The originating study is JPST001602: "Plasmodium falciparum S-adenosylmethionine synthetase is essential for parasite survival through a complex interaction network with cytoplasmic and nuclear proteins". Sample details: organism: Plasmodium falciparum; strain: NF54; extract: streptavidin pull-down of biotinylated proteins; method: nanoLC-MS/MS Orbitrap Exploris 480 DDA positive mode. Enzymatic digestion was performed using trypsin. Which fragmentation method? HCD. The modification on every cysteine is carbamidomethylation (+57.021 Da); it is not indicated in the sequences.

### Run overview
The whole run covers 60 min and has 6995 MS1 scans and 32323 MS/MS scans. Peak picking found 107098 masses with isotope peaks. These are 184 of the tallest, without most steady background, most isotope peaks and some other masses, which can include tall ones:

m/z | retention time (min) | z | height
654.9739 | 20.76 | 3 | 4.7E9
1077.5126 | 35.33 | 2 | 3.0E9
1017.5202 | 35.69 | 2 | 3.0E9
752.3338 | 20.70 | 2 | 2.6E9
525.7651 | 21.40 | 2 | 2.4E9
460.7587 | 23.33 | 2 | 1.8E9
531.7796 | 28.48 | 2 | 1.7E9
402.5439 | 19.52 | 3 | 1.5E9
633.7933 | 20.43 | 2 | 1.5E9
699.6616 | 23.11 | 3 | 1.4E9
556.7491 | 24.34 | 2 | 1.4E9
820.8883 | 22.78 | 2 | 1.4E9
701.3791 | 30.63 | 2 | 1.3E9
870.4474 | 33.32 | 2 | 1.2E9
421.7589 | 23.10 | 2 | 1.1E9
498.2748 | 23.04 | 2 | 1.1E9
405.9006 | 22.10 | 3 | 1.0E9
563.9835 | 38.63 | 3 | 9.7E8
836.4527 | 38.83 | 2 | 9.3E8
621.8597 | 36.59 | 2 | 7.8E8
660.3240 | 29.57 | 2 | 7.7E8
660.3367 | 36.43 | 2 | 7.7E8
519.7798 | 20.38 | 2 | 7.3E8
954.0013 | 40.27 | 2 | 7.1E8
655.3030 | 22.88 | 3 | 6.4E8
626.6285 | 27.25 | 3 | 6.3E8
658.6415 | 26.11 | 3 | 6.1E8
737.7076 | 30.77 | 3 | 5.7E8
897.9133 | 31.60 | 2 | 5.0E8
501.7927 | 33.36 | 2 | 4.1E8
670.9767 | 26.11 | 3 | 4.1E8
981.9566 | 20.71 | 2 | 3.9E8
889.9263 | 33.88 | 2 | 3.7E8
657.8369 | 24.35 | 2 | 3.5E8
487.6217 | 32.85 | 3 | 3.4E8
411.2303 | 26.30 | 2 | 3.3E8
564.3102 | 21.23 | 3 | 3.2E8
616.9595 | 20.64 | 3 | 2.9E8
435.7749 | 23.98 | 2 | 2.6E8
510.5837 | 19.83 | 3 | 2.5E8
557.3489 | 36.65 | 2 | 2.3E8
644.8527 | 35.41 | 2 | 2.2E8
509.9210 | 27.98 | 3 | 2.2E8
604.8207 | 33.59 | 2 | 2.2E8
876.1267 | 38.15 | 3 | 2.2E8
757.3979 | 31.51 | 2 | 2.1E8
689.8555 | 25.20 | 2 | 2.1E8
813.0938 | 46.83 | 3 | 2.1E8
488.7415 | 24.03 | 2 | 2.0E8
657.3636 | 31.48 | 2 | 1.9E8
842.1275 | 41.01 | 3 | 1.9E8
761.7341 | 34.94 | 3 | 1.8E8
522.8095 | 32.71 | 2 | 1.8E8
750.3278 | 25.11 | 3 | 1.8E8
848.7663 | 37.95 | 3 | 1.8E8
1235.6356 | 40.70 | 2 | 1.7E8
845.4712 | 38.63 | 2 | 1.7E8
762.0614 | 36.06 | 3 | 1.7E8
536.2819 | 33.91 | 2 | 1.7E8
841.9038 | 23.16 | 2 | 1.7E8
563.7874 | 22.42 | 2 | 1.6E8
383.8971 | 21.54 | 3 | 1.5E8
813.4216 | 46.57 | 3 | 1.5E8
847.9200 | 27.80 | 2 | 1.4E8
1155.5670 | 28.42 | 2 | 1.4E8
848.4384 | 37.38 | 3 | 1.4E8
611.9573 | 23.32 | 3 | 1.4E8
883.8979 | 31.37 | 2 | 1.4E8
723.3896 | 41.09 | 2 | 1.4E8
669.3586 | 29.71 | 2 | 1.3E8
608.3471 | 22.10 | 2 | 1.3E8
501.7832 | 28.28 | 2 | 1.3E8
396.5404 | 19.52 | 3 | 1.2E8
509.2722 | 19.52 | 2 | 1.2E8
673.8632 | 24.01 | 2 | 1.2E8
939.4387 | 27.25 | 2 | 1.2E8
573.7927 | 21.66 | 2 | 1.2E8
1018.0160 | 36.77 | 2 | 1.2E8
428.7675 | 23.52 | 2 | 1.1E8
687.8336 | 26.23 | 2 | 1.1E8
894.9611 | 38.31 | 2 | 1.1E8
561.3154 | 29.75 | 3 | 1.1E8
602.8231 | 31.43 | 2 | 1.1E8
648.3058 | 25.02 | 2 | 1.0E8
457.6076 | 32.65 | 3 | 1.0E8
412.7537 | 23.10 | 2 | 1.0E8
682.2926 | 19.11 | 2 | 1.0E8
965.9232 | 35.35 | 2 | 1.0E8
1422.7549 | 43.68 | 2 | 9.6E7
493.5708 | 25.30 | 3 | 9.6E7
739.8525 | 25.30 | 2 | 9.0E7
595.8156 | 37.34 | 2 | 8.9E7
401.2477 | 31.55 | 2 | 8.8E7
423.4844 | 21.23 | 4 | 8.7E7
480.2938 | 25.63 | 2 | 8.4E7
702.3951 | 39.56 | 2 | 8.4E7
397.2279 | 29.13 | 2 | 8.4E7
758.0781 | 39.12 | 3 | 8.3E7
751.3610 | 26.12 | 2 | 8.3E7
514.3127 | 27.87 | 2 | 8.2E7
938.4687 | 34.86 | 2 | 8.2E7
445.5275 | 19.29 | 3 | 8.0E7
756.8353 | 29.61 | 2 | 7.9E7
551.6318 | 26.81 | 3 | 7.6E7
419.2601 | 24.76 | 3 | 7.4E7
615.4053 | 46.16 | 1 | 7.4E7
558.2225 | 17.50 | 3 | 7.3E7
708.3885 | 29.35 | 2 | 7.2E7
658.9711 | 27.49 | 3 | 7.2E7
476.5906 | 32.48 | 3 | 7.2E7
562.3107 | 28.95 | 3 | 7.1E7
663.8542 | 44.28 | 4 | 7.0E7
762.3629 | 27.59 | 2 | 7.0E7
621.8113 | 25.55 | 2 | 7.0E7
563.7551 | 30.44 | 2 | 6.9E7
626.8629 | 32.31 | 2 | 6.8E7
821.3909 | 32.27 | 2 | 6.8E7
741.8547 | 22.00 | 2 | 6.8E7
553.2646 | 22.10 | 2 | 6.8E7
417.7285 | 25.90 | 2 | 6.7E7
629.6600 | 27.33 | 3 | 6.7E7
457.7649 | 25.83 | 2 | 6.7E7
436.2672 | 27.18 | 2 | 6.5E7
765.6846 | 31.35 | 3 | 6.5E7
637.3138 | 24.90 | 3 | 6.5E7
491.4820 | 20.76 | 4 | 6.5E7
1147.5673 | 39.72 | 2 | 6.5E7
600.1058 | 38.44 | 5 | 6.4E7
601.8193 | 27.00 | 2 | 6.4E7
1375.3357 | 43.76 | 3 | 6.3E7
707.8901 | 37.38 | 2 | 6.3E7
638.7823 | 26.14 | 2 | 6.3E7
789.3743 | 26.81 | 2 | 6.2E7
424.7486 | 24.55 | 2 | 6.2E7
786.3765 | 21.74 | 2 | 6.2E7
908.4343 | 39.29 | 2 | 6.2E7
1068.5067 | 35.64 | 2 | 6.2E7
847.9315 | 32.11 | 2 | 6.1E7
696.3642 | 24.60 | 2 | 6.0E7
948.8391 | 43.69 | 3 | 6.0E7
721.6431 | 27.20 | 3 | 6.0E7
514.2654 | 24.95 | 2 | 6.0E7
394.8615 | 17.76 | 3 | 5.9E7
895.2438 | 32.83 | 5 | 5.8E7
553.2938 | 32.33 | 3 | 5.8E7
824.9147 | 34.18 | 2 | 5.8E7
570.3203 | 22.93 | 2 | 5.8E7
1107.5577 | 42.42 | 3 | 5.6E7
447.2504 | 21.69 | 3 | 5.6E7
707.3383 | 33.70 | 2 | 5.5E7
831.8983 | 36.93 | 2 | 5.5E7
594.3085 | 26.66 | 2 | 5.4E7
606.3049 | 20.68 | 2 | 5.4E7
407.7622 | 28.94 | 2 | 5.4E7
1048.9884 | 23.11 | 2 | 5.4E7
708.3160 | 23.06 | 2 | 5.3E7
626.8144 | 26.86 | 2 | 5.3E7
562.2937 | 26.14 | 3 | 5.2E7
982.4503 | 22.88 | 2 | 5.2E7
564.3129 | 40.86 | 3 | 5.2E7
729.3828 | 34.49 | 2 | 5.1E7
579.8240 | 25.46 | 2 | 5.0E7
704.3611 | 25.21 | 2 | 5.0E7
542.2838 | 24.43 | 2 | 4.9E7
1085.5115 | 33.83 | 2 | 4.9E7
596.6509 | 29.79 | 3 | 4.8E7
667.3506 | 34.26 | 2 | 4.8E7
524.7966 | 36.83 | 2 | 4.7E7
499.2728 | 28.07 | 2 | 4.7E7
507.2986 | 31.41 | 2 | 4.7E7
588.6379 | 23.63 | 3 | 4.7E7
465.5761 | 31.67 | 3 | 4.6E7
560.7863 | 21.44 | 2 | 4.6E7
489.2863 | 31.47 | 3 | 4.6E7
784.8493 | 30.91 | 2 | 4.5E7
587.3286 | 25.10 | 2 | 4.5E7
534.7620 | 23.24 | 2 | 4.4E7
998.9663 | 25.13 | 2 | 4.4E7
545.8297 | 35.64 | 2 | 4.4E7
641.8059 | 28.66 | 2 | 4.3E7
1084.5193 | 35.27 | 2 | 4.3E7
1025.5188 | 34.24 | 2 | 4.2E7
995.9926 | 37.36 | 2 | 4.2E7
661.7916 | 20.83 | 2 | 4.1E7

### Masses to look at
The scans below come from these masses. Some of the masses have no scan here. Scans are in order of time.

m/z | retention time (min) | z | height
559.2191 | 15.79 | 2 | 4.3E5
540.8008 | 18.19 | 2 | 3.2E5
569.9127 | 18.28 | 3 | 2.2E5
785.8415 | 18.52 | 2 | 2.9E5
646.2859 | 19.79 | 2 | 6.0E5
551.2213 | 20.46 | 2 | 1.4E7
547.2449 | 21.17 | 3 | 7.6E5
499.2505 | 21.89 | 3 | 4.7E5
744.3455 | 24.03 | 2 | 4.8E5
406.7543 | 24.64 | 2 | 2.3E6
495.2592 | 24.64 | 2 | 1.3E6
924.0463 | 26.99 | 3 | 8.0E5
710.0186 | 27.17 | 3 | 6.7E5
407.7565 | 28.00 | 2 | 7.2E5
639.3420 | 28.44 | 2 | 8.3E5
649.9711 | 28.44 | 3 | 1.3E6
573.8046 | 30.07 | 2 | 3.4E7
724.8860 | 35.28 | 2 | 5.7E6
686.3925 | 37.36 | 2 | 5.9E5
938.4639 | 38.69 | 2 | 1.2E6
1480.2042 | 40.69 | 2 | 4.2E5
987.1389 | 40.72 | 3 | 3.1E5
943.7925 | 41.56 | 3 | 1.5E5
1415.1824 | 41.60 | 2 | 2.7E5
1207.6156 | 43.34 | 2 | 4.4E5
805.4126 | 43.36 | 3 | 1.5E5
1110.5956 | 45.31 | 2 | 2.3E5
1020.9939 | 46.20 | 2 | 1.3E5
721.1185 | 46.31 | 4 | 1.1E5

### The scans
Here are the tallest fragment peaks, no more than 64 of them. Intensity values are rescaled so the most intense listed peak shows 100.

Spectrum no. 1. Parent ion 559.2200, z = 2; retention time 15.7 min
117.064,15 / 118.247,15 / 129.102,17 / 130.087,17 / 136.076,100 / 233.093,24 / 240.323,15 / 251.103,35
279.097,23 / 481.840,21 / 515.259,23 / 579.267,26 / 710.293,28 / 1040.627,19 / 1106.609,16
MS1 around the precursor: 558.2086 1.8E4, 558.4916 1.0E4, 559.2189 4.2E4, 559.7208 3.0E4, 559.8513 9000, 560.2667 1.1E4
Peak identities: 579.27 y5, 710.29 y6, 279.10 b2, 515.26 y5-CH4SO, 251.10 a2, 136.08 Imm-Y
Putative peptide: YDEMADAM[Oxidation]R (confidence 0.55) or YDEM[Oxidation]ADAMR (confidence 0.30)
Same sequence; the site is what is uncertain.

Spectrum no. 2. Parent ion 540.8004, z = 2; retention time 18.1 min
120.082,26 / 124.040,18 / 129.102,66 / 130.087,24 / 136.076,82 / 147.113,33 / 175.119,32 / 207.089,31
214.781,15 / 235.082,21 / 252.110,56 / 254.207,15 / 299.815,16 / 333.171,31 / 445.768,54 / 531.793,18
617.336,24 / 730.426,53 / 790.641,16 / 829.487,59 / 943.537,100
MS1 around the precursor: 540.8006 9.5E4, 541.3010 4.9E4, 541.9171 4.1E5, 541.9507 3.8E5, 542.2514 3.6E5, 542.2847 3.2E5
Peak identities: 175.12 y1, 617.34 y5, 730.43 y6, 829.49 y7, 943.54 y8, 252.11 b2, 235.08 b2-NH3, 333.17 b3-H2O, 531.79 prec-H2O(2+)
Putative peptide: HNVLNNTIR (confidence 0.99)

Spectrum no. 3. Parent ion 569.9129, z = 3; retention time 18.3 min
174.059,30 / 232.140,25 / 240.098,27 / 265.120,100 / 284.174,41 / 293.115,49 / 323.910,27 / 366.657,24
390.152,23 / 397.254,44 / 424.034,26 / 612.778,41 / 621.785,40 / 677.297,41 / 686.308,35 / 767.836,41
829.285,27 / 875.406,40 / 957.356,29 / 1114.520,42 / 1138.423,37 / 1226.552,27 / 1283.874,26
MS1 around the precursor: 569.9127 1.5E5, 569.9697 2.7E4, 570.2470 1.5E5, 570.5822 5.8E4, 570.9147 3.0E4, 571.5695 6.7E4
Peak identities: 284.17 y2, 397.25 y3, 1114.52 y9, 621.79 y10(2+), 686.31 y11(2+), 767.84 y12(2+), 174.06 b1, 612.78 y10-H2O(2+), 677.30 y11-H2O(2+), 265.12 internal YE-CO, 293.12 internal YE
Putative peptide: [Acetyl]-MYEQDDEDKDIHK (confidence 0.99)

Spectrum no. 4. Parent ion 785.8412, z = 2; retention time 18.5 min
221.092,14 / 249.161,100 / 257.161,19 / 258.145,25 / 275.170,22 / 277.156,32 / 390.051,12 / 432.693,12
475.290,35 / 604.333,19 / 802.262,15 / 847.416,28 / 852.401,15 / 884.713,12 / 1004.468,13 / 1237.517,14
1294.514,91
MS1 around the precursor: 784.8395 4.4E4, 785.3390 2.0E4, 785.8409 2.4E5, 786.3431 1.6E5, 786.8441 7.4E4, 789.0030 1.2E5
Peak identities: 275.17 y2, 475.29 y4, 604.33 y5, 847.42 y7, 1237.52 y10, 1294.51 y11, 277.16 b2, 257.16 y2-H2O, 258.15 y2-NH3, 249.16 a2, 221.09 internal YG
Putative peptide: LYGDDCNEESIQK (confidence 0.99)

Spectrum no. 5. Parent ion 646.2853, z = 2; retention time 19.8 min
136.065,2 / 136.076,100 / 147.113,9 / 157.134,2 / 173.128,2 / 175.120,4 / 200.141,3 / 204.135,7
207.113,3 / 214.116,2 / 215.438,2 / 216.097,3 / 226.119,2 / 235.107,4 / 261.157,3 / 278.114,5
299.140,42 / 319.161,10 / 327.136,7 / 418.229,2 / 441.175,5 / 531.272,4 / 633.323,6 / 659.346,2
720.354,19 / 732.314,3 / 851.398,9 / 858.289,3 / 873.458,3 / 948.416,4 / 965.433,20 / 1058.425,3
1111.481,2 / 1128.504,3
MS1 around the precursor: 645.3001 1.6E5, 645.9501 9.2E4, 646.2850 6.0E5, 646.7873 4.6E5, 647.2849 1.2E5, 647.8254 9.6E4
Peak identities: 147.11 y1, 204.14 y2, 319.16 y3, 418.23 y4, 633.32 y6, 720.35 y7, 851.40 y8, 965.43 y9, 1128.50 y10, 327.14 b2, 441.18 b3, 948.42 y9-NH3, 1111.48 y10-NH3, 299.14 a2, 216.10 internal TN, 278.11 internal YN, 136.08 Imm-Y
Putative peptide: YYNMSTNVDGK (confidence 0.99)

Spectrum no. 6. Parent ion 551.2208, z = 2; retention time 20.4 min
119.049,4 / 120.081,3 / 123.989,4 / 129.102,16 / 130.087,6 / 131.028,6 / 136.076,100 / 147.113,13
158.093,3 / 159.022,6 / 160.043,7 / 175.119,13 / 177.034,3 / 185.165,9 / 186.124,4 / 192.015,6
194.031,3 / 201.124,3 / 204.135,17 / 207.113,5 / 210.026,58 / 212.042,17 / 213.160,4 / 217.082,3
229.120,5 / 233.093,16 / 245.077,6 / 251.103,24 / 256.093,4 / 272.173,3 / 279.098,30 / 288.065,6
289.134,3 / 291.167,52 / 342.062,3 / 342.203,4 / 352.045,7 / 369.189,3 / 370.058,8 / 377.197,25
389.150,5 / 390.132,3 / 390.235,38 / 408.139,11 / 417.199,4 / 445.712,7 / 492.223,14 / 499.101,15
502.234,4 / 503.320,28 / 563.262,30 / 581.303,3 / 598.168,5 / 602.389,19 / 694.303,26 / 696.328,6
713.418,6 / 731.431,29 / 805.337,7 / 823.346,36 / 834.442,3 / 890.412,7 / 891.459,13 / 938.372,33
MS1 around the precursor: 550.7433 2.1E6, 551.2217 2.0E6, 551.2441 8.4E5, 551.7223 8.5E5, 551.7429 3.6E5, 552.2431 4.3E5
Peak identities: 175.12 y1, 377.20 y3, 492.22 y4, 563.26 y5, 694.30 y6, 823.35 y7, 938.37 y8, 279.10 b2, 408.14 b3, 158.09 y1-NH3, 289.13 y2-NH3, 805.34 y7-H2O, 390.13 b3-H2O, 251.10 a2, 217.08 internal DE-CO, 245.08 internal DE, 389.15 internal MADA, 136.08 Imm-Y
Putative peptide: YDEMADAMR (confidence 0.99)

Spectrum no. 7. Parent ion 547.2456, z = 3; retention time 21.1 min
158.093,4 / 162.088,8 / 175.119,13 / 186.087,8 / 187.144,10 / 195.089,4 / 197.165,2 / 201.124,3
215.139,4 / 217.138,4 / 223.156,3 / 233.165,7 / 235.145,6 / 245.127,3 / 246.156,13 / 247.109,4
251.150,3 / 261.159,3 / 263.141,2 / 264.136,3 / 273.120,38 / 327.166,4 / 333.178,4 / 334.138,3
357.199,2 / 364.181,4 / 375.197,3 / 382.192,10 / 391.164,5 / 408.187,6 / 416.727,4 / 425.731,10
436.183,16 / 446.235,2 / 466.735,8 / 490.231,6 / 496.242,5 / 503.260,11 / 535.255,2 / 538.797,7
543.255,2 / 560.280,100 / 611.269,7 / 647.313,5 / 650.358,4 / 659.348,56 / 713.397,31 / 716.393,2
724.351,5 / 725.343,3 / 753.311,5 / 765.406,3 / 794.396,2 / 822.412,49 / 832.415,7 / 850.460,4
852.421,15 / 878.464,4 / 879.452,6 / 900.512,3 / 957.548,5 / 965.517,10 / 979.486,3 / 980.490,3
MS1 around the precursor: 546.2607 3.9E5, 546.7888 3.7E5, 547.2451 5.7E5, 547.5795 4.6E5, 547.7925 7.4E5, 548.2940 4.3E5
Peak identities: 333.18 y3, 496.24 y4, 611.27 y5, 724.35 y6, 753.31 b6
Putative peptide: NLHCNNYLDYGEK (confidence 0.90)

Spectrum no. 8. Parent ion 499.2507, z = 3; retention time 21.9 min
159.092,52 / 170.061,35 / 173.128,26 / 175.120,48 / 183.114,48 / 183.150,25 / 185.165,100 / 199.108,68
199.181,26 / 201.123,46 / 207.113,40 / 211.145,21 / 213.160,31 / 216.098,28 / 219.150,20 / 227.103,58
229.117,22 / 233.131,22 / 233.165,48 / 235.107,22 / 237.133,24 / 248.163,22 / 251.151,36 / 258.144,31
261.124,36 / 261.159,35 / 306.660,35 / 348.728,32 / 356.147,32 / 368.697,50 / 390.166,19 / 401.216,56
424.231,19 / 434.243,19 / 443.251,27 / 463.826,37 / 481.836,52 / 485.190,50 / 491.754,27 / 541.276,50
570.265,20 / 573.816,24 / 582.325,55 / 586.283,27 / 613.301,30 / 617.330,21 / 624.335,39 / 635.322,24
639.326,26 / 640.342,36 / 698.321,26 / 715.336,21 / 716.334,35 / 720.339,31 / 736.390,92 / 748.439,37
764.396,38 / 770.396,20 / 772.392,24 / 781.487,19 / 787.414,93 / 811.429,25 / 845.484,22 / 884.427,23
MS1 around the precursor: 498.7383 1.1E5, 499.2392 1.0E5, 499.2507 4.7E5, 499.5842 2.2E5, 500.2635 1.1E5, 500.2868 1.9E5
Peak identities: 248.16 y2, 639.33 y5, 736.39 y6, 368.70 y6(2+), 635.32 y10(2+), 227.10 b2, 356.15 b3, 485.19 b4, 424.23 y7-NH3(2+), 199.11 a2
Putative peptide: PEEEFKPYEVTK (confidence 0.99)

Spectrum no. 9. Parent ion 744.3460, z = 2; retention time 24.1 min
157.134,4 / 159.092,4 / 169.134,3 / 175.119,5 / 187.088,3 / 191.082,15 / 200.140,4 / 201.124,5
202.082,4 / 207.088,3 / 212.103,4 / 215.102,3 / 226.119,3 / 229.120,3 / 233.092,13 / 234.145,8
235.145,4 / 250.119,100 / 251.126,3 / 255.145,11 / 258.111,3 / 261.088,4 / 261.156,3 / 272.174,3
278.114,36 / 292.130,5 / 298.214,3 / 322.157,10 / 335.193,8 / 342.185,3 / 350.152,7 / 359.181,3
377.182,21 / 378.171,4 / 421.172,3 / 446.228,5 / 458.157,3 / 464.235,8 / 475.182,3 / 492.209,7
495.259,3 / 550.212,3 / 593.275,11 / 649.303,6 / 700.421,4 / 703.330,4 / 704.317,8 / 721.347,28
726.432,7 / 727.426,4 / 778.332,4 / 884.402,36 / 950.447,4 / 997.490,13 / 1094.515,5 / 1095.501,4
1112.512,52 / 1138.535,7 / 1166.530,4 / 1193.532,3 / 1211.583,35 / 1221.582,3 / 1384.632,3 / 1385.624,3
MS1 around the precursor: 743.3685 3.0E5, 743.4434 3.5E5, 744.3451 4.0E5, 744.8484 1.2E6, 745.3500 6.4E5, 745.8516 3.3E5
Peak identities: 261.16 y2, 495.26 y4, 721.35 y6, 950.45 y8, 1138.54 y10, 350.15 b2, 703.33 y6-H2O, 704.32 y6-NH3, 322.16 a2, 159.09 Imm-W
Putative peptide: YWSTTQPEFSNK (confidence 0.90)

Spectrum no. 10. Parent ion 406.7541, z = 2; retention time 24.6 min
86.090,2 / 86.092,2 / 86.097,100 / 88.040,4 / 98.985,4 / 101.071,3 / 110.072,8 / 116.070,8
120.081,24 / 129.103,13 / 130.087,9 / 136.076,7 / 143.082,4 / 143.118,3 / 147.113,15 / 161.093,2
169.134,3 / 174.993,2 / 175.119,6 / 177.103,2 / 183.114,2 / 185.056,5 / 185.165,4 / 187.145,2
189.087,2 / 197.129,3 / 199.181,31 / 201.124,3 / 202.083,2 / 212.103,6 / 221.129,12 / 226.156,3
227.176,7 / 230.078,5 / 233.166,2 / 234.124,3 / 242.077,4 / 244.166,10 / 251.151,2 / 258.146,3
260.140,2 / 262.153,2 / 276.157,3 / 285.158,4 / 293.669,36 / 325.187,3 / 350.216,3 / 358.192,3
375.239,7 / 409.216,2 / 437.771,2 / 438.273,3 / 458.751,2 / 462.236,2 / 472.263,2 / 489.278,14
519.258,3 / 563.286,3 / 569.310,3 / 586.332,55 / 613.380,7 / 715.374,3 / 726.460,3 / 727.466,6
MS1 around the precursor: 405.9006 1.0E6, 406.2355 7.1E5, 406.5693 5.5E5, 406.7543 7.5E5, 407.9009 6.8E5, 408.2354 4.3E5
Peak identities: 175.12 y1, 262.15 y2, 375.24 y3, 489.28 y4, 586.33 y5, 293.67 y5(2+), 350.22 y6(2+), 227.18 b2, 438.27 b4, 569.31 y5-NH3, 285.16 y5-NH3(2+), 199.18 a2, 183.11 internal LS-H2O, 201.12 internal LS, 212.10 internal PN, 325.19 internal LPN, 86.10 Imm-L/I
Putative peptide: LLPNLSR (confidence 0.99)

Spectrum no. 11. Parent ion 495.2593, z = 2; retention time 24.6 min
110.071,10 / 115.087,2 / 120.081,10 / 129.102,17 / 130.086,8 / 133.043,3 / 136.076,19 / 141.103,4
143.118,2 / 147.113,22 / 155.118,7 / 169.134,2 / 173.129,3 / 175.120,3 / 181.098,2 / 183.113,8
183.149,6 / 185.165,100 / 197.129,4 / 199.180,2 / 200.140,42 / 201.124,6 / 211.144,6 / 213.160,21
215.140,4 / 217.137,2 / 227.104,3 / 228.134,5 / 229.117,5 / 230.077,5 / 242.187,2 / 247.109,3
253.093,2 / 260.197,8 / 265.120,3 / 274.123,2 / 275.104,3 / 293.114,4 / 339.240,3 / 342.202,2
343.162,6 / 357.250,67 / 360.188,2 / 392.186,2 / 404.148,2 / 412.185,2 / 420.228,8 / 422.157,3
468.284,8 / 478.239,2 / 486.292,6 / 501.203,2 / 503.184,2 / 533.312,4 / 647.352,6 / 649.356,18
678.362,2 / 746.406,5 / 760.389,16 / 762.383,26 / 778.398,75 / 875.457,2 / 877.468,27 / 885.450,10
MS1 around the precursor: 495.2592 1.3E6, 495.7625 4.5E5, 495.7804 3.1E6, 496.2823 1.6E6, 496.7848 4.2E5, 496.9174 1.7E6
Peak identities: 147.11 y1, 260.20 y2, 420.23 y3, 533.31 y4, 647.35 y5, 762.38 y6, 228.13 b2, 343.16 b3, 129.10 y1-H2O, 130.09 y1-NH3, 242.19 y2-H2O, 200.14 a2, 133.04 Imm-C(cam)
Putative peptide: NIDNLCLK (confidence 0.99)
Likely also present: LVEYEPLK, 2+, precursor 495.78. Ions: 213.16 b2, 342.20 b3, 357.25 y3, 486.29 y4, 649.36 y5, 778.40 y6, 877.47 y7

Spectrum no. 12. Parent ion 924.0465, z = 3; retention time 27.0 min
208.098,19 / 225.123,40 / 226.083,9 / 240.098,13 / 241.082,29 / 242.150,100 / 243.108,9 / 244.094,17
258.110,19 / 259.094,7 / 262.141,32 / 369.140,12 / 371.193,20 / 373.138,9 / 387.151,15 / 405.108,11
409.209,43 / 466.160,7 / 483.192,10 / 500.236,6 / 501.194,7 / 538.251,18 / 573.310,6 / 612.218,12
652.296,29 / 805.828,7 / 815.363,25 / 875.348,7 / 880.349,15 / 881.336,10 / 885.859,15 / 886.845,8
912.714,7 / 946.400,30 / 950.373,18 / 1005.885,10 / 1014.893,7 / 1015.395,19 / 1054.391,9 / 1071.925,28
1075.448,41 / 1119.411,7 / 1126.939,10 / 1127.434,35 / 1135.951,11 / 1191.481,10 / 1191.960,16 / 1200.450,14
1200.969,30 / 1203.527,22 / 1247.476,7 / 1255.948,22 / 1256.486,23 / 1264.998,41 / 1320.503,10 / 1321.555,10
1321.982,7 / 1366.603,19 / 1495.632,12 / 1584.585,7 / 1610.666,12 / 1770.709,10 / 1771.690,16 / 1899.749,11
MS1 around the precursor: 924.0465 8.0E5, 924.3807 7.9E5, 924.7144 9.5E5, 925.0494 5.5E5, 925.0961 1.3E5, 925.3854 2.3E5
Peak identities: 262.14 y2, 409.21 y3, 538.25 y4, 652.30 y5, 815.36 y6, 946.40 y7, 1075.45 y8, 1203.53 y9, 1366.60 y10, 1495.63 y11, 1610.67 y12, 805.83 y12(2+), 1770.71 y13, 885.86 y13(2+), 1899.75 y14, 950.37 y14(2+), 1014.89 y15(2+), 1071.93 y16(2+), 1135.95 y17(2+), 1200.45 y18(2+), 1265.00 y19(2+), 242.15 b2, 371.19 b3, 500.24 b4, 1005.89 y15-H2O(2+), 1126.94 y17-H2O(2+), 1127.43 y17-NH3(2+), 1191.48 y18-H2O(2+), 1191.96 y18-NH3(2+), 1256.49 y19-NH3(2+), 1320.50 y20-NH3(2+), 225.12 b2-NH3, 226.08 internal NE-H2O, 240.10 internal QE-H2O, 241.08 internal EE-H2O, 243.11 internal QN, 244.09 internal NE, 258.11 internal QE, 259.09 internal EE, 369.14 internal QEE-H2O, 373.14 internal NEE, 387.15 internal QEE, 405.11 internal ECD, 501.19 internal EEQN
Putative peptide: LQEEQNEECDEYKEMYNEFDK (confidence 0.99)

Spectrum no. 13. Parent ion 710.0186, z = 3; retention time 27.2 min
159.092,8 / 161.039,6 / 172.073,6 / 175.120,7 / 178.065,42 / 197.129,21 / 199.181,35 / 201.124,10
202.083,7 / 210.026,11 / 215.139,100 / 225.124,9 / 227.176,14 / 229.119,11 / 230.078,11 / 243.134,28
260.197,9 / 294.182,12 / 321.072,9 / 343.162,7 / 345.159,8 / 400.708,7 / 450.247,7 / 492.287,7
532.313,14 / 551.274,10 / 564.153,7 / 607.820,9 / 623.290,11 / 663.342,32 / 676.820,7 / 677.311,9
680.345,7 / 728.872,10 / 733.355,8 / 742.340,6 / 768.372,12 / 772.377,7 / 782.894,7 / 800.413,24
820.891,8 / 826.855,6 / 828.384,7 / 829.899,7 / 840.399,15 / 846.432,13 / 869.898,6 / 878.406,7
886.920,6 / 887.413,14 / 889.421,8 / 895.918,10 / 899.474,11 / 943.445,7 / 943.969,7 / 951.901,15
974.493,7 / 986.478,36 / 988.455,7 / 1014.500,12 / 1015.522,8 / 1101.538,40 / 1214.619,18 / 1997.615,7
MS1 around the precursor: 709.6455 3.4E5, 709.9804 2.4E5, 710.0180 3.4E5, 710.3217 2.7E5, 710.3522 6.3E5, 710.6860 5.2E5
Peak identities: 260.20 y2, 532.31 y5, 663.34 y6, 800.41 y7, 400.71 y7(2+), 899.47 y8, 450.25 y8(2+), 1014.50 y9, 1101.54 y10, 551.27 y10(2+), 1214.62 y11, 607.82 y11(2+), 728.87 y13(2+), 772.38 y14(2+), 886.92 y16(2+), 943.45 y17(2+), 243.13 b2, 733.36 b13(2+), 820.89 y15-NH3(2+), 878.41 y16-NH3(2+), 225.12 b2-H2O, 215.14 a2, 199.18 internal IL-CO, 201.12 internal LS, 202.08 internal NS, 227.18 internal IL, 229.12 internal LD, 230.08 internal DN, 343.16 internal LDN
Putative peptide: EILDNSNQLSDVHMSGQLK (confidence 0.99)

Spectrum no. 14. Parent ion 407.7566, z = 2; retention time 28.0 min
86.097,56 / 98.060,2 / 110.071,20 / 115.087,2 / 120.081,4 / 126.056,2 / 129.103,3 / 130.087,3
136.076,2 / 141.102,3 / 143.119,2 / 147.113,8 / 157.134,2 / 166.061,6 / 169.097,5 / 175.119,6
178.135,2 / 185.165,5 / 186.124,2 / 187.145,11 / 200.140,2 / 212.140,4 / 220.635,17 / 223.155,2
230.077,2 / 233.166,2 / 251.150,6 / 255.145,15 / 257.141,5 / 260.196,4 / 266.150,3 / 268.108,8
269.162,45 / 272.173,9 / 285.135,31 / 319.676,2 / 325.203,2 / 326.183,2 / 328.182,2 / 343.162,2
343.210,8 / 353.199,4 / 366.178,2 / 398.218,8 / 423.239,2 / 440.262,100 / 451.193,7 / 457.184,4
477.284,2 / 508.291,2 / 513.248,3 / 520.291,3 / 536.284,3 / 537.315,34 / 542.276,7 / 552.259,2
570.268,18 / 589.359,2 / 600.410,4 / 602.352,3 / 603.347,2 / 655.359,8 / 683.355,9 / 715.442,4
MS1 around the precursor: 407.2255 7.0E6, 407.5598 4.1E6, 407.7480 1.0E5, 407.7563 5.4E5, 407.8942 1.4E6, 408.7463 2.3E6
Peak identities: 147.11 y1, 260.20 y2, 600.41 y5, 328.18 b3, 129.10 y1-H2O, 130.09 y1-NH3, 86.10 Imm-L/I
Putative peptide: DVLNILK (confidence 0.40) or VLDNLLK (confidence 0.20)
Different peptides fit this precursor.
Likely also present: FHLDGIPPAPR, 3+, precursor 407.22. Ions: 175.12 y1, 272.17 y2, 285.14 b2, 343.21 y3, 398.22 b3, 440.26 y4, 513.25 b4, 537.32 y5, 570.27 b5, 683.36 b6

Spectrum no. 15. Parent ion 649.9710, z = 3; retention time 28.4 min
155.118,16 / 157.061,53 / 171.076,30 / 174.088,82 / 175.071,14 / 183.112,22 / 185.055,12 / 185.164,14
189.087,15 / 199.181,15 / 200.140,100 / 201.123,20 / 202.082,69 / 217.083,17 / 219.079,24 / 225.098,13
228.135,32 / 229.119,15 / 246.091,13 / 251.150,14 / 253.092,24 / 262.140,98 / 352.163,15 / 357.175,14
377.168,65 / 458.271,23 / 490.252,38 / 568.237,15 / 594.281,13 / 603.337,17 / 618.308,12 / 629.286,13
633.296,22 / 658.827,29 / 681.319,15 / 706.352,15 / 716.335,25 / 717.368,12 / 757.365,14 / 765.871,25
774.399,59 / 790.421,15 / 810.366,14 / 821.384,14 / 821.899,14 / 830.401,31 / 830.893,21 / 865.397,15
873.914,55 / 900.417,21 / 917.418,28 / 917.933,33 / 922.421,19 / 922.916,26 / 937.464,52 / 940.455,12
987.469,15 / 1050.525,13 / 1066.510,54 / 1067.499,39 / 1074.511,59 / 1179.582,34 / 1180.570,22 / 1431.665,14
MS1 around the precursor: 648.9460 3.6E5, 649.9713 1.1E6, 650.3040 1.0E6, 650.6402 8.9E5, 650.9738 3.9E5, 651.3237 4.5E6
Peak identities: 262.14 y2, 377.17 y3, 189.09 y3(2+), 490.25 y4, 603.34 y5, 774.40 y7, 937.46 y8, 1066.51 y9, 1179.58 y10, 658.83 y11(2+), 1431.67 y12, 716.34 y12(2+), 765.87 y13(2+), 830.40 y14(2+), 873.91 y15(2+), 917.42 y16(2+), 202.08 b2, 757.37 y7-NH3, 821.38 y14-H2O(2+), 865.40 y15-NH3(2+), 185.06 b2-NH3, 174.09 a2, 157.06 internal SS-H2O, 175.07 internal SS, 200.14 internal NL-CO, 201.12 internal EV-CO, 217.08 internal SE, 225.10 internal DH-CO, 228.14 internal NL, 229.12 internal EV, 251.15 internal HL, 253.09 internal DH, 352.16 internal VDH
Putative peptide: NSSEVDHLEYGNLLDDK (confidence 0.99)

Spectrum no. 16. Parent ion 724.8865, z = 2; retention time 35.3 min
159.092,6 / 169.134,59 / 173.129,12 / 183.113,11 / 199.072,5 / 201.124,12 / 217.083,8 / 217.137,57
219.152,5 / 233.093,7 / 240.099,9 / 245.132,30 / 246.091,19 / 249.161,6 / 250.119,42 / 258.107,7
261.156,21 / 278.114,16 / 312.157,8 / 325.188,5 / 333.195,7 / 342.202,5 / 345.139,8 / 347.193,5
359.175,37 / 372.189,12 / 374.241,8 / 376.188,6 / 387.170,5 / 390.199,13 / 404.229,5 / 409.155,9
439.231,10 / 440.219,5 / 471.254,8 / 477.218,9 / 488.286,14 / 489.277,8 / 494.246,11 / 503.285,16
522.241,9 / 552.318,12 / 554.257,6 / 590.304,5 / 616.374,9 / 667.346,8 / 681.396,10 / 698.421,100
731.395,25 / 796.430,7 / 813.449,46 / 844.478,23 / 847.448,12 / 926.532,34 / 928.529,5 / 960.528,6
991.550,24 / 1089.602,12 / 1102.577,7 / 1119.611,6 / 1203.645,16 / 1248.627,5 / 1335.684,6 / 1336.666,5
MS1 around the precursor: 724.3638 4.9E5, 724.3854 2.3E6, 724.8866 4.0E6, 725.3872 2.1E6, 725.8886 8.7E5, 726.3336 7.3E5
Peak identities: 261.16 y2, 390.20 y3, 503.29 y4, 616.37 y5, 731.40 y6, 844.48 y7, 991.55 y8, 1119.61 y9, 1335.68 y11, 201.12 b2, 372.19 y3-H2O, 1102.58 y9-NH3, 183.11 b2-H2O, 312.16 b3-H2O, 440.22 b4-H2O, 173.13 a2, 342.20 internal IDI, 345.14 internal SEQ, 376.19 internal FID
Putative peptide: LSEQFIDIIENK (confidence 0.99)

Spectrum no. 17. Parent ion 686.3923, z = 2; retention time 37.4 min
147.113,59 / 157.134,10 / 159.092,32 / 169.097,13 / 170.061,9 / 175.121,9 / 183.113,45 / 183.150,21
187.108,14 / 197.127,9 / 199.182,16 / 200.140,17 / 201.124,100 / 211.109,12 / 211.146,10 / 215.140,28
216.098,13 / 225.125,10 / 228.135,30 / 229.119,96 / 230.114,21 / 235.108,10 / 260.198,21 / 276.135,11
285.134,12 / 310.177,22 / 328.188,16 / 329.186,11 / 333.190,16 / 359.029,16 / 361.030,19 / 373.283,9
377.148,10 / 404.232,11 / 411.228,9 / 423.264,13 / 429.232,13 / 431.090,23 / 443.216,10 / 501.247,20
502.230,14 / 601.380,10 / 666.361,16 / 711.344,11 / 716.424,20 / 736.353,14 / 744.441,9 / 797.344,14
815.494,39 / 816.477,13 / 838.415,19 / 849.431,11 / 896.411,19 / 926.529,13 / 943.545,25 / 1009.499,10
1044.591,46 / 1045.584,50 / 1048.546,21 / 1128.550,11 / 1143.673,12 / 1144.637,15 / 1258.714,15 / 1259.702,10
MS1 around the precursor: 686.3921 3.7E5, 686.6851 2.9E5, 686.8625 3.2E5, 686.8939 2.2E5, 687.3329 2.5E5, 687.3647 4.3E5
Peak identities: 147.11 y1, 260.20 y2, 373.28 y3, 716.42 y6, 815.49 y7, 943.55 y8, 1044.59 y9, 1143.67 y10, 229.12 b2, 328.19 b3, 429.23 b4, 926.53 y8-NH3, 211.11 b2-H2O, 310.18 b3-H2O, 411.23 b4-H2O, 201.12 a2, 200.14 internal QV-CO, 228.14 internal QV, 230.11 internal TQ, 443.22 internal VDDL
Putative peptide: IDVTQVDDLILK (confidence 0.99)
Likely also present: VSCAQHNVLPIGLFDQMK, 3+, precursor 686.35. Ions: 187.11 b2, 797.34 b7, 838.42 y7, 896.41 b8, 1009.50 b9

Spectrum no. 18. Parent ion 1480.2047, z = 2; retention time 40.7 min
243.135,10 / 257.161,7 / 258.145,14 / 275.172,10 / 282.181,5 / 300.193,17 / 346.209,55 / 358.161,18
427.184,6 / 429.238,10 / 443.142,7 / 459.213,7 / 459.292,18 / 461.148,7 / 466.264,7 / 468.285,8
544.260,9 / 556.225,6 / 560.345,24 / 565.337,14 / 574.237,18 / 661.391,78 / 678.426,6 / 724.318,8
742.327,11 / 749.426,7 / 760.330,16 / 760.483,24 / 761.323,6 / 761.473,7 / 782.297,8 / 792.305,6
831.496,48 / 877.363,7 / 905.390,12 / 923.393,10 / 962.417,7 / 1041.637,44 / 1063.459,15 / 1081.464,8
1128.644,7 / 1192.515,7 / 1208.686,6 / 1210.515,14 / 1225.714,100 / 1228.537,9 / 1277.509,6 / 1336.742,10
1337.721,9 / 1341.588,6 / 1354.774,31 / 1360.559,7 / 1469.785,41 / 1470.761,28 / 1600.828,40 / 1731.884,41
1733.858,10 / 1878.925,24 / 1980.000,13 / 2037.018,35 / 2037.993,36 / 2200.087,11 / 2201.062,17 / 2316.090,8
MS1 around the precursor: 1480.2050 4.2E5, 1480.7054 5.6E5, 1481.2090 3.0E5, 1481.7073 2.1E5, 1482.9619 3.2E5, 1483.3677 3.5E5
Peak identities: 275.17 y2, 346.21 y3, 459.29 y4, 560.35 y5, 661.39 y6, 831.50 y8, 1041.64 y10, 1128.64 y11, 1225.71 y12, 1354.77 y13, 1469.79 y14, 1600.83 y15, 1731.88 y16, 1878.93 y17, 1980.00 y18, 2037.02 y19, 2200.09 y20, 300.19 b3, 429.24 b4, 544.26 b5, 760.33 b7, 923.39 b8, 1081.46 b10, 1228.54 b11, 257.16 y2-H2O, 258.15 y2-NH3, 1208.69 y12-NH3, 1336.74 y13-H2O, 1337.72 y13-NH3, 282.18 b3-H2O, 742.33 b7-H2O, 905.39 b8-H2O, 962.42 b9-H2O, 1063.46 b10-H2O, 1210.52 b11-H2O, 1341.59 b12-H2O, 243.14 internal LE, 358.16 internal LED, 459.21 internal LEDT, 466.26 internal PSPIA, 565.34 internal PSPIAV
Putative peptide: SVLEDTDYGTFMMDEPSPIAVTTIAQK (confidence 0.99)

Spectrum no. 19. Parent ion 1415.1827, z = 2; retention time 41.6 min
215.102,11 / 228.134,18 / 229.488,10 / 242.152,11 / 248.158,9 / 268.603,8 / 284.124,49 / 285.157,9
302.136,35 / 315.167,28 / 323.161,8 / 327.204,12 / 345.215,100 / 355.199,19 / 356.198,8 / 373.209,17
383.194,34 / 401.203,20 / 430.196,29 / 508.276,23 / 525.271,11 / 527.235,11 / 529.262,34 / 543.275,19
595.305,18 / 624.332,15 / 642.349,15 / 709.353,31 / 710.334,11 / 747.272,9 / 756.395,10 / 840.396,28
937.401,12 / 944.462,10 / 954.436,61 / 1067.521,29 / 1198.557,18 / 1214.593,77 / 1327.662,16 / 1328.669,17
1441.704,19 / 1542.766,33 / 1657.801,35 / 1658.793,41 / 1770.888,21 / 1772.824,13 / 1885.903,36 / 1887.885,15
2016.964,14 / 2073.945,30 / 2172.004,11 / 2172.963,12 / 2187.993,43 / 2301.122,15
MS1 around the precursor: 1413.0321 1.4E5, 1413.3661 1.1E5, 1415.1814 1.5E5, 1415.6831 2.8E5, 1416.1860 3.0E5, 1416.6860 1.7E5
Peak identities: 248.16 y2, 345.22 y3, 508.28 y4, 595.31 y5, 709.35 y6, 840.40 y7, 954.44 y8, 1067.52 y9, 1214.59 y10, 1327.66 y11, 1441.70 y12, 1542.77 y13, 1657.80 y14, 1770.89 y15, 1885.90 y16, 2016.96 y17, 2073.95 y18, 2187.99 y19, 2301.12 y20, 215.10 b2, 302.14 b3, 401.20 b4, 529.26 b5, 642.35 b6, 756.40 b7, 944.46 b9, 327.20 y3-H2O, 937.40 y8-NH3, 284.12 b3-H2O, 383.19 b4-H2O, 624.33 b6-H2O, 373.21 a4, 228.13 internal VQ, 242.15 internal QI, 285.16 internal ING, 315.17 internal SVQ, 430.20 internal DSVQ, 1328.67 y11 isotope, 1658.79 y14 isotope
Putative peptide: VDSVQINGMDIDTNIFLNMNSYPTK (confidence 0.99)

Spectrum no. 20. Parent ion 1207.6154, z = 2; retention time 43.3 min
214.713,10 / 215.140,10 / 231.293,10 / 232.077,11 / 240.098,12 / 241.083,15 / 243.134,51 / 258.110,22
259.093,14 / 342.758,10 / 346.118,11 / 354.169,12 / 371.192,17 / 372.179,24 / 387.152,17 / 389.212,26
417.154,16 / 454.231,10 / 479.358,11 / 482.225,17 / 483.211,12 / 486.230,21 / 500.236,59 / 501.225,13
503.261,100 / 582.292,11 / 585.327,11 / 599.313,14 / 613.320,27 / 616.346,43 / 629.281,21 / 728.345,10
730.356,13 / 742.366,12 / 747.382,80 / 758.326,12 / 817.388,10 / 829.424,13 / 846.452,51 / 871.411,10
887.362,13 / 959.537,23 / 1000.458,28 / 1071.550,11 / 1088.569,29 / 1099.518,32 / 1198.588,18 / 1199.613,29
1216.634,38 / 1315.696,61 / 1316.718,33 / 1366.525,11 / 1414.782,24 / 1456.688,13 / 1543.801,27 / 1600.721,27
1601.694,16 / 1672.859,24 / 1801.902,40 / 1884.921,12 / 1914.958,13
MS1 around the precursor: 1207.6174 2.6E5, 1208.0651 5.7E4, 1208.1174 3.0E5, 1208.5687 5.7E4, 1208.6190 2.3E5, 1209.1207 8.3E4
Peak identities: 389.21 y3, 503.26 y4, 616.35 y5, 747.38 y6, 846.45 y7, 959.54 y8, 1088.57 y9, 1216.63 y10, 1315.70 y11, 1414.78 y12, 1543.80 y13, 1672.86 y14, 1801.90 y15, 1914.96 y16, 243.13 b2, 372.18 b3, 500.24 b4, 613.32 b5, 742.37 b6, 871.41 b7, 1000.46 b8, 1099.52 b9, 1198.59 b10, 486.23 y4-NH3, 599.31 y5-NH3, 730.36 y6-NH3, 829.42 y7-NH3, 1071.55 y9-NH3, 1199.61 y10-NH3, 354.17 b3-H2O, 482.23 b4-H2O, 483.21 b4-NH3, 215.14 a2, 585.33 a5, 240.10 internal EQ-H2O, 241.08 internal EE-H2O, 258.11 internal EQ, 259.09 internal EE, 371.19 internal EQI, 387.15 internal EEQ
Putative peptide: IEEQIEEEVVQEIVMINNQK (confidence 0.99)

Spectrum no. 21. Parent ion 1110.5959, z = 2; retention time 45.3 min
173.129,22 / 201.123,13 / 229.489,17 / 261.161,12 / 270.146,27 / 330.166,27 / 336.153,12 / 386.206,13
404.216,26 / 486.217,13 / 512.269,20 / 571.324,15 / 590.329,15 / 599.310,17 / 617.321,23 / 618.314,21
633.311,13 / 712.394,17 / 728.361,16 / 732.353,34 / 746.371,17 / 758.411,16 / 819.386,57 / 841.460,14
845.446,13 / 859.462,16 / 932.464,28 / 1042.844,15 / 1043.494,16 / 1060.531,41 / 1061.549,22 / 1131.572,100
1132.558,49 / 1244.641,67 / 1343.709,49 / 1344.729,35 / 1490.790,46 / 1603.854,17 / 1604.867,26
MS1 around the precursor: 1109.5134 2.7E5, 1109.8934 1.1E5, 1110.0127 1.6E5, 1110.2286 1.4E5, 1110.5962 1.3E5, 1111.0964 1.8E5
Peak identities: 404.22 y3, 618.31 y5, 732.35 y6, 819.39 y7, 932.46 y8, 1060.53 y9, 1131.57 y10, 1244.64 y11, 1343.71 y12, 1490.79 y13, 1603.85 y14, 201.12 b2, 617.32 b6, 386.21 y3-H2O, 1043.49 y9-NH3, 270.15 b3-H2O, 599.31 b6-H2O, 712.39 b7-H2O, 859.46 b8-H2O, 173.13 a2, 261.16 internal LF, 330.17 internal ISE, 1604.87 y14 isotope
Putative peptide: LSSISELFVIAQISNDVQEK (confidence 0.99)

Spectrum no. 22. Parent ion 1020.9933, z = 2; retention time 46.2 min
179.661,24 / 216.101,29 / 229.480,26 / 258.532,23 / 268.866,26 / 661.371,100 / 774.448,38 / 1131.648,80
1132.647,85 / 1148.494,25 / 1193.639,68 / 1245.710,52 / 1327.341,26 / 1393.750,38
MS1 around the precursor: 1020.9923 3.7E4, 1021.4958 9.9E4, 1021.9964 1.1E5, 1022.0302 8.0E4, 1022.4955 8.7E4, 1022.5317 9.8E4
Peak identities: 661.37 y5, 774.45 y6, 1131.65 y9, 1245.71 y10, 1132.65 y9 isotope
Putative peptide: EEYENMNPFLIPEIFR (confidence 0.90)

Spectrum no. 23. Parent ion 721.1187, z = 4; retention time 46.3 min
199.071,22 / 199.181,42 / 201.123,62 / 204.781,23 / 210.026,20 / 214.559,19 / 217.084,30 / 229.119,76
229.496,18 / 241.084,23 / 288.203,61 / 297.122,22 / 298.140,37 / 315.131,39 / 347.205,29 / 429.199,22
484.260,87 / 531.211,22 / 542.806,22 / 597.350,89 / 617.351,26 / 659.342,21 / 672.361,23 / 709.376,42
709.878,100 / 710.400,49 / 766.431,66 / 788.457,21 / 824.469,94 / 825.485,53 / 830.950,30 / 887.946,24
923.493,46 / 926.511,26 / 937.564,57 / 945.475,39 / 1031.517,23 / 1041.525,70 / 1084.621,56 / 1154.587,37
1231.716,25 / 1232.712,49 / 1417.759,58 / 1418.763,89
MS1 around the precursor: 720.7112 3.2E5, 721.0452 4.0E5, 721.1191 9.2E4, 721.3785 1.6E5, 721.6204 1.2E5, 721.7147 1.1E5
Peak identities: 288.20 y2, 1041.53 y8, 1154.59 y9, 659.34 y10(2+), 887.95 y15(2+), 229.12 b2, 201.12 a2
Putative peptide: VEESGEHIILGTGELYLDCILHDLR (confidence 0.90)
Likely also present: VSEGQEIGEFFLNIIHTAR, 3+, precursor 720.71. Ions: 347.21 y3, 597.35 y5, 937.56 y8, 1417.76 y12

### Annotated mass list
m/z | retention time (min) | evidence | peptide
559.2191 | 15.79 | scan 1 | YDEMADAM[Oxidation]R (site uncertain)
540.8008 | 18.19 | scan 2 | HNVLNNTIR
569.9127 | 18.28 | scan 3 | [Acetyl]-MYEQDDEDKDIHK
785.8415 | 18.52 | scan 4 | LYGDDCNEESIQK
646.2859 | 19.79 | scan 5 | YYNMSTNVDGK
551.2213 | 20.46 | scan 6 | YDEMADAMR
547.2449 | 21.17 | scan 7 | NLHCNNYLDYGEK
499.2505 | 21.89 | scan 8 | PEEEFKPYEVTK
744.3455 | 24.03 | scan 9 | YWSTTQPEFSNK
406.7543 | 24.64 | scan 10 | LLPNLSR
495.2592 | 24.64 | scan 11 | NIDNLCLK
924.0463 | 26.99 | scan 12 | LQEEQNEECDEYKEMYNEFDK
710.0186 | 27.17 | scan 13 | EILDNSNQLSDVHMSGQLK
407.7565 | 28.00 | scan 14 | DVLNILK (only a guess)
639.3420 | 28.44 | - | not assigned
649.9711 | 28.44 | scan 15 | NSSEVDHLEYGNLLDDK
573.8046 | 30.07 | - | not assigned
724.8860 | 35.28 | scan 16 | LSEQFIDIIENK
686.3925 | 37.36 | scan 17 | IDVTQVDDLILK
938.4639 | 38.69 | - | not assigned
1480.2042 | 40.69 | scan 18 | SVLEDTDYGTFMMDEPSPIAVTTIAQK
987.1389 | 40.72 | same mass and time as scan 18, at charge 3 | SVLEDTDYGTFMMDEPSPIAVTTIAQK
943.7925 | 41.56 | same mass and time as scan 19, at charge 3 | VDSVQINGMDIDTNIFLNMNSYPTK
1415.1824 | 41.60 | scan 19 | VDSVQINGMDIDTNIFLNMNSYPTK
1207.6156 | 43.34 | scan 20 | IEEQIEEEVVQEIVMINNQK
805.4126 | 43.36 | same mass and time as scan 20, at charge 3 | IEEQIEEEVVQEIVMINNQK
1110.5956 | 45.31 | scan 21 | LSSISELFVIAQISNDVQEK
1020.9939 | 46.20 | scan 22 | EEYENMNPFLIPEIFR
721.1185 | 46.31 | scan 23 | VEESGEHIILGTGELYLDCILHDLR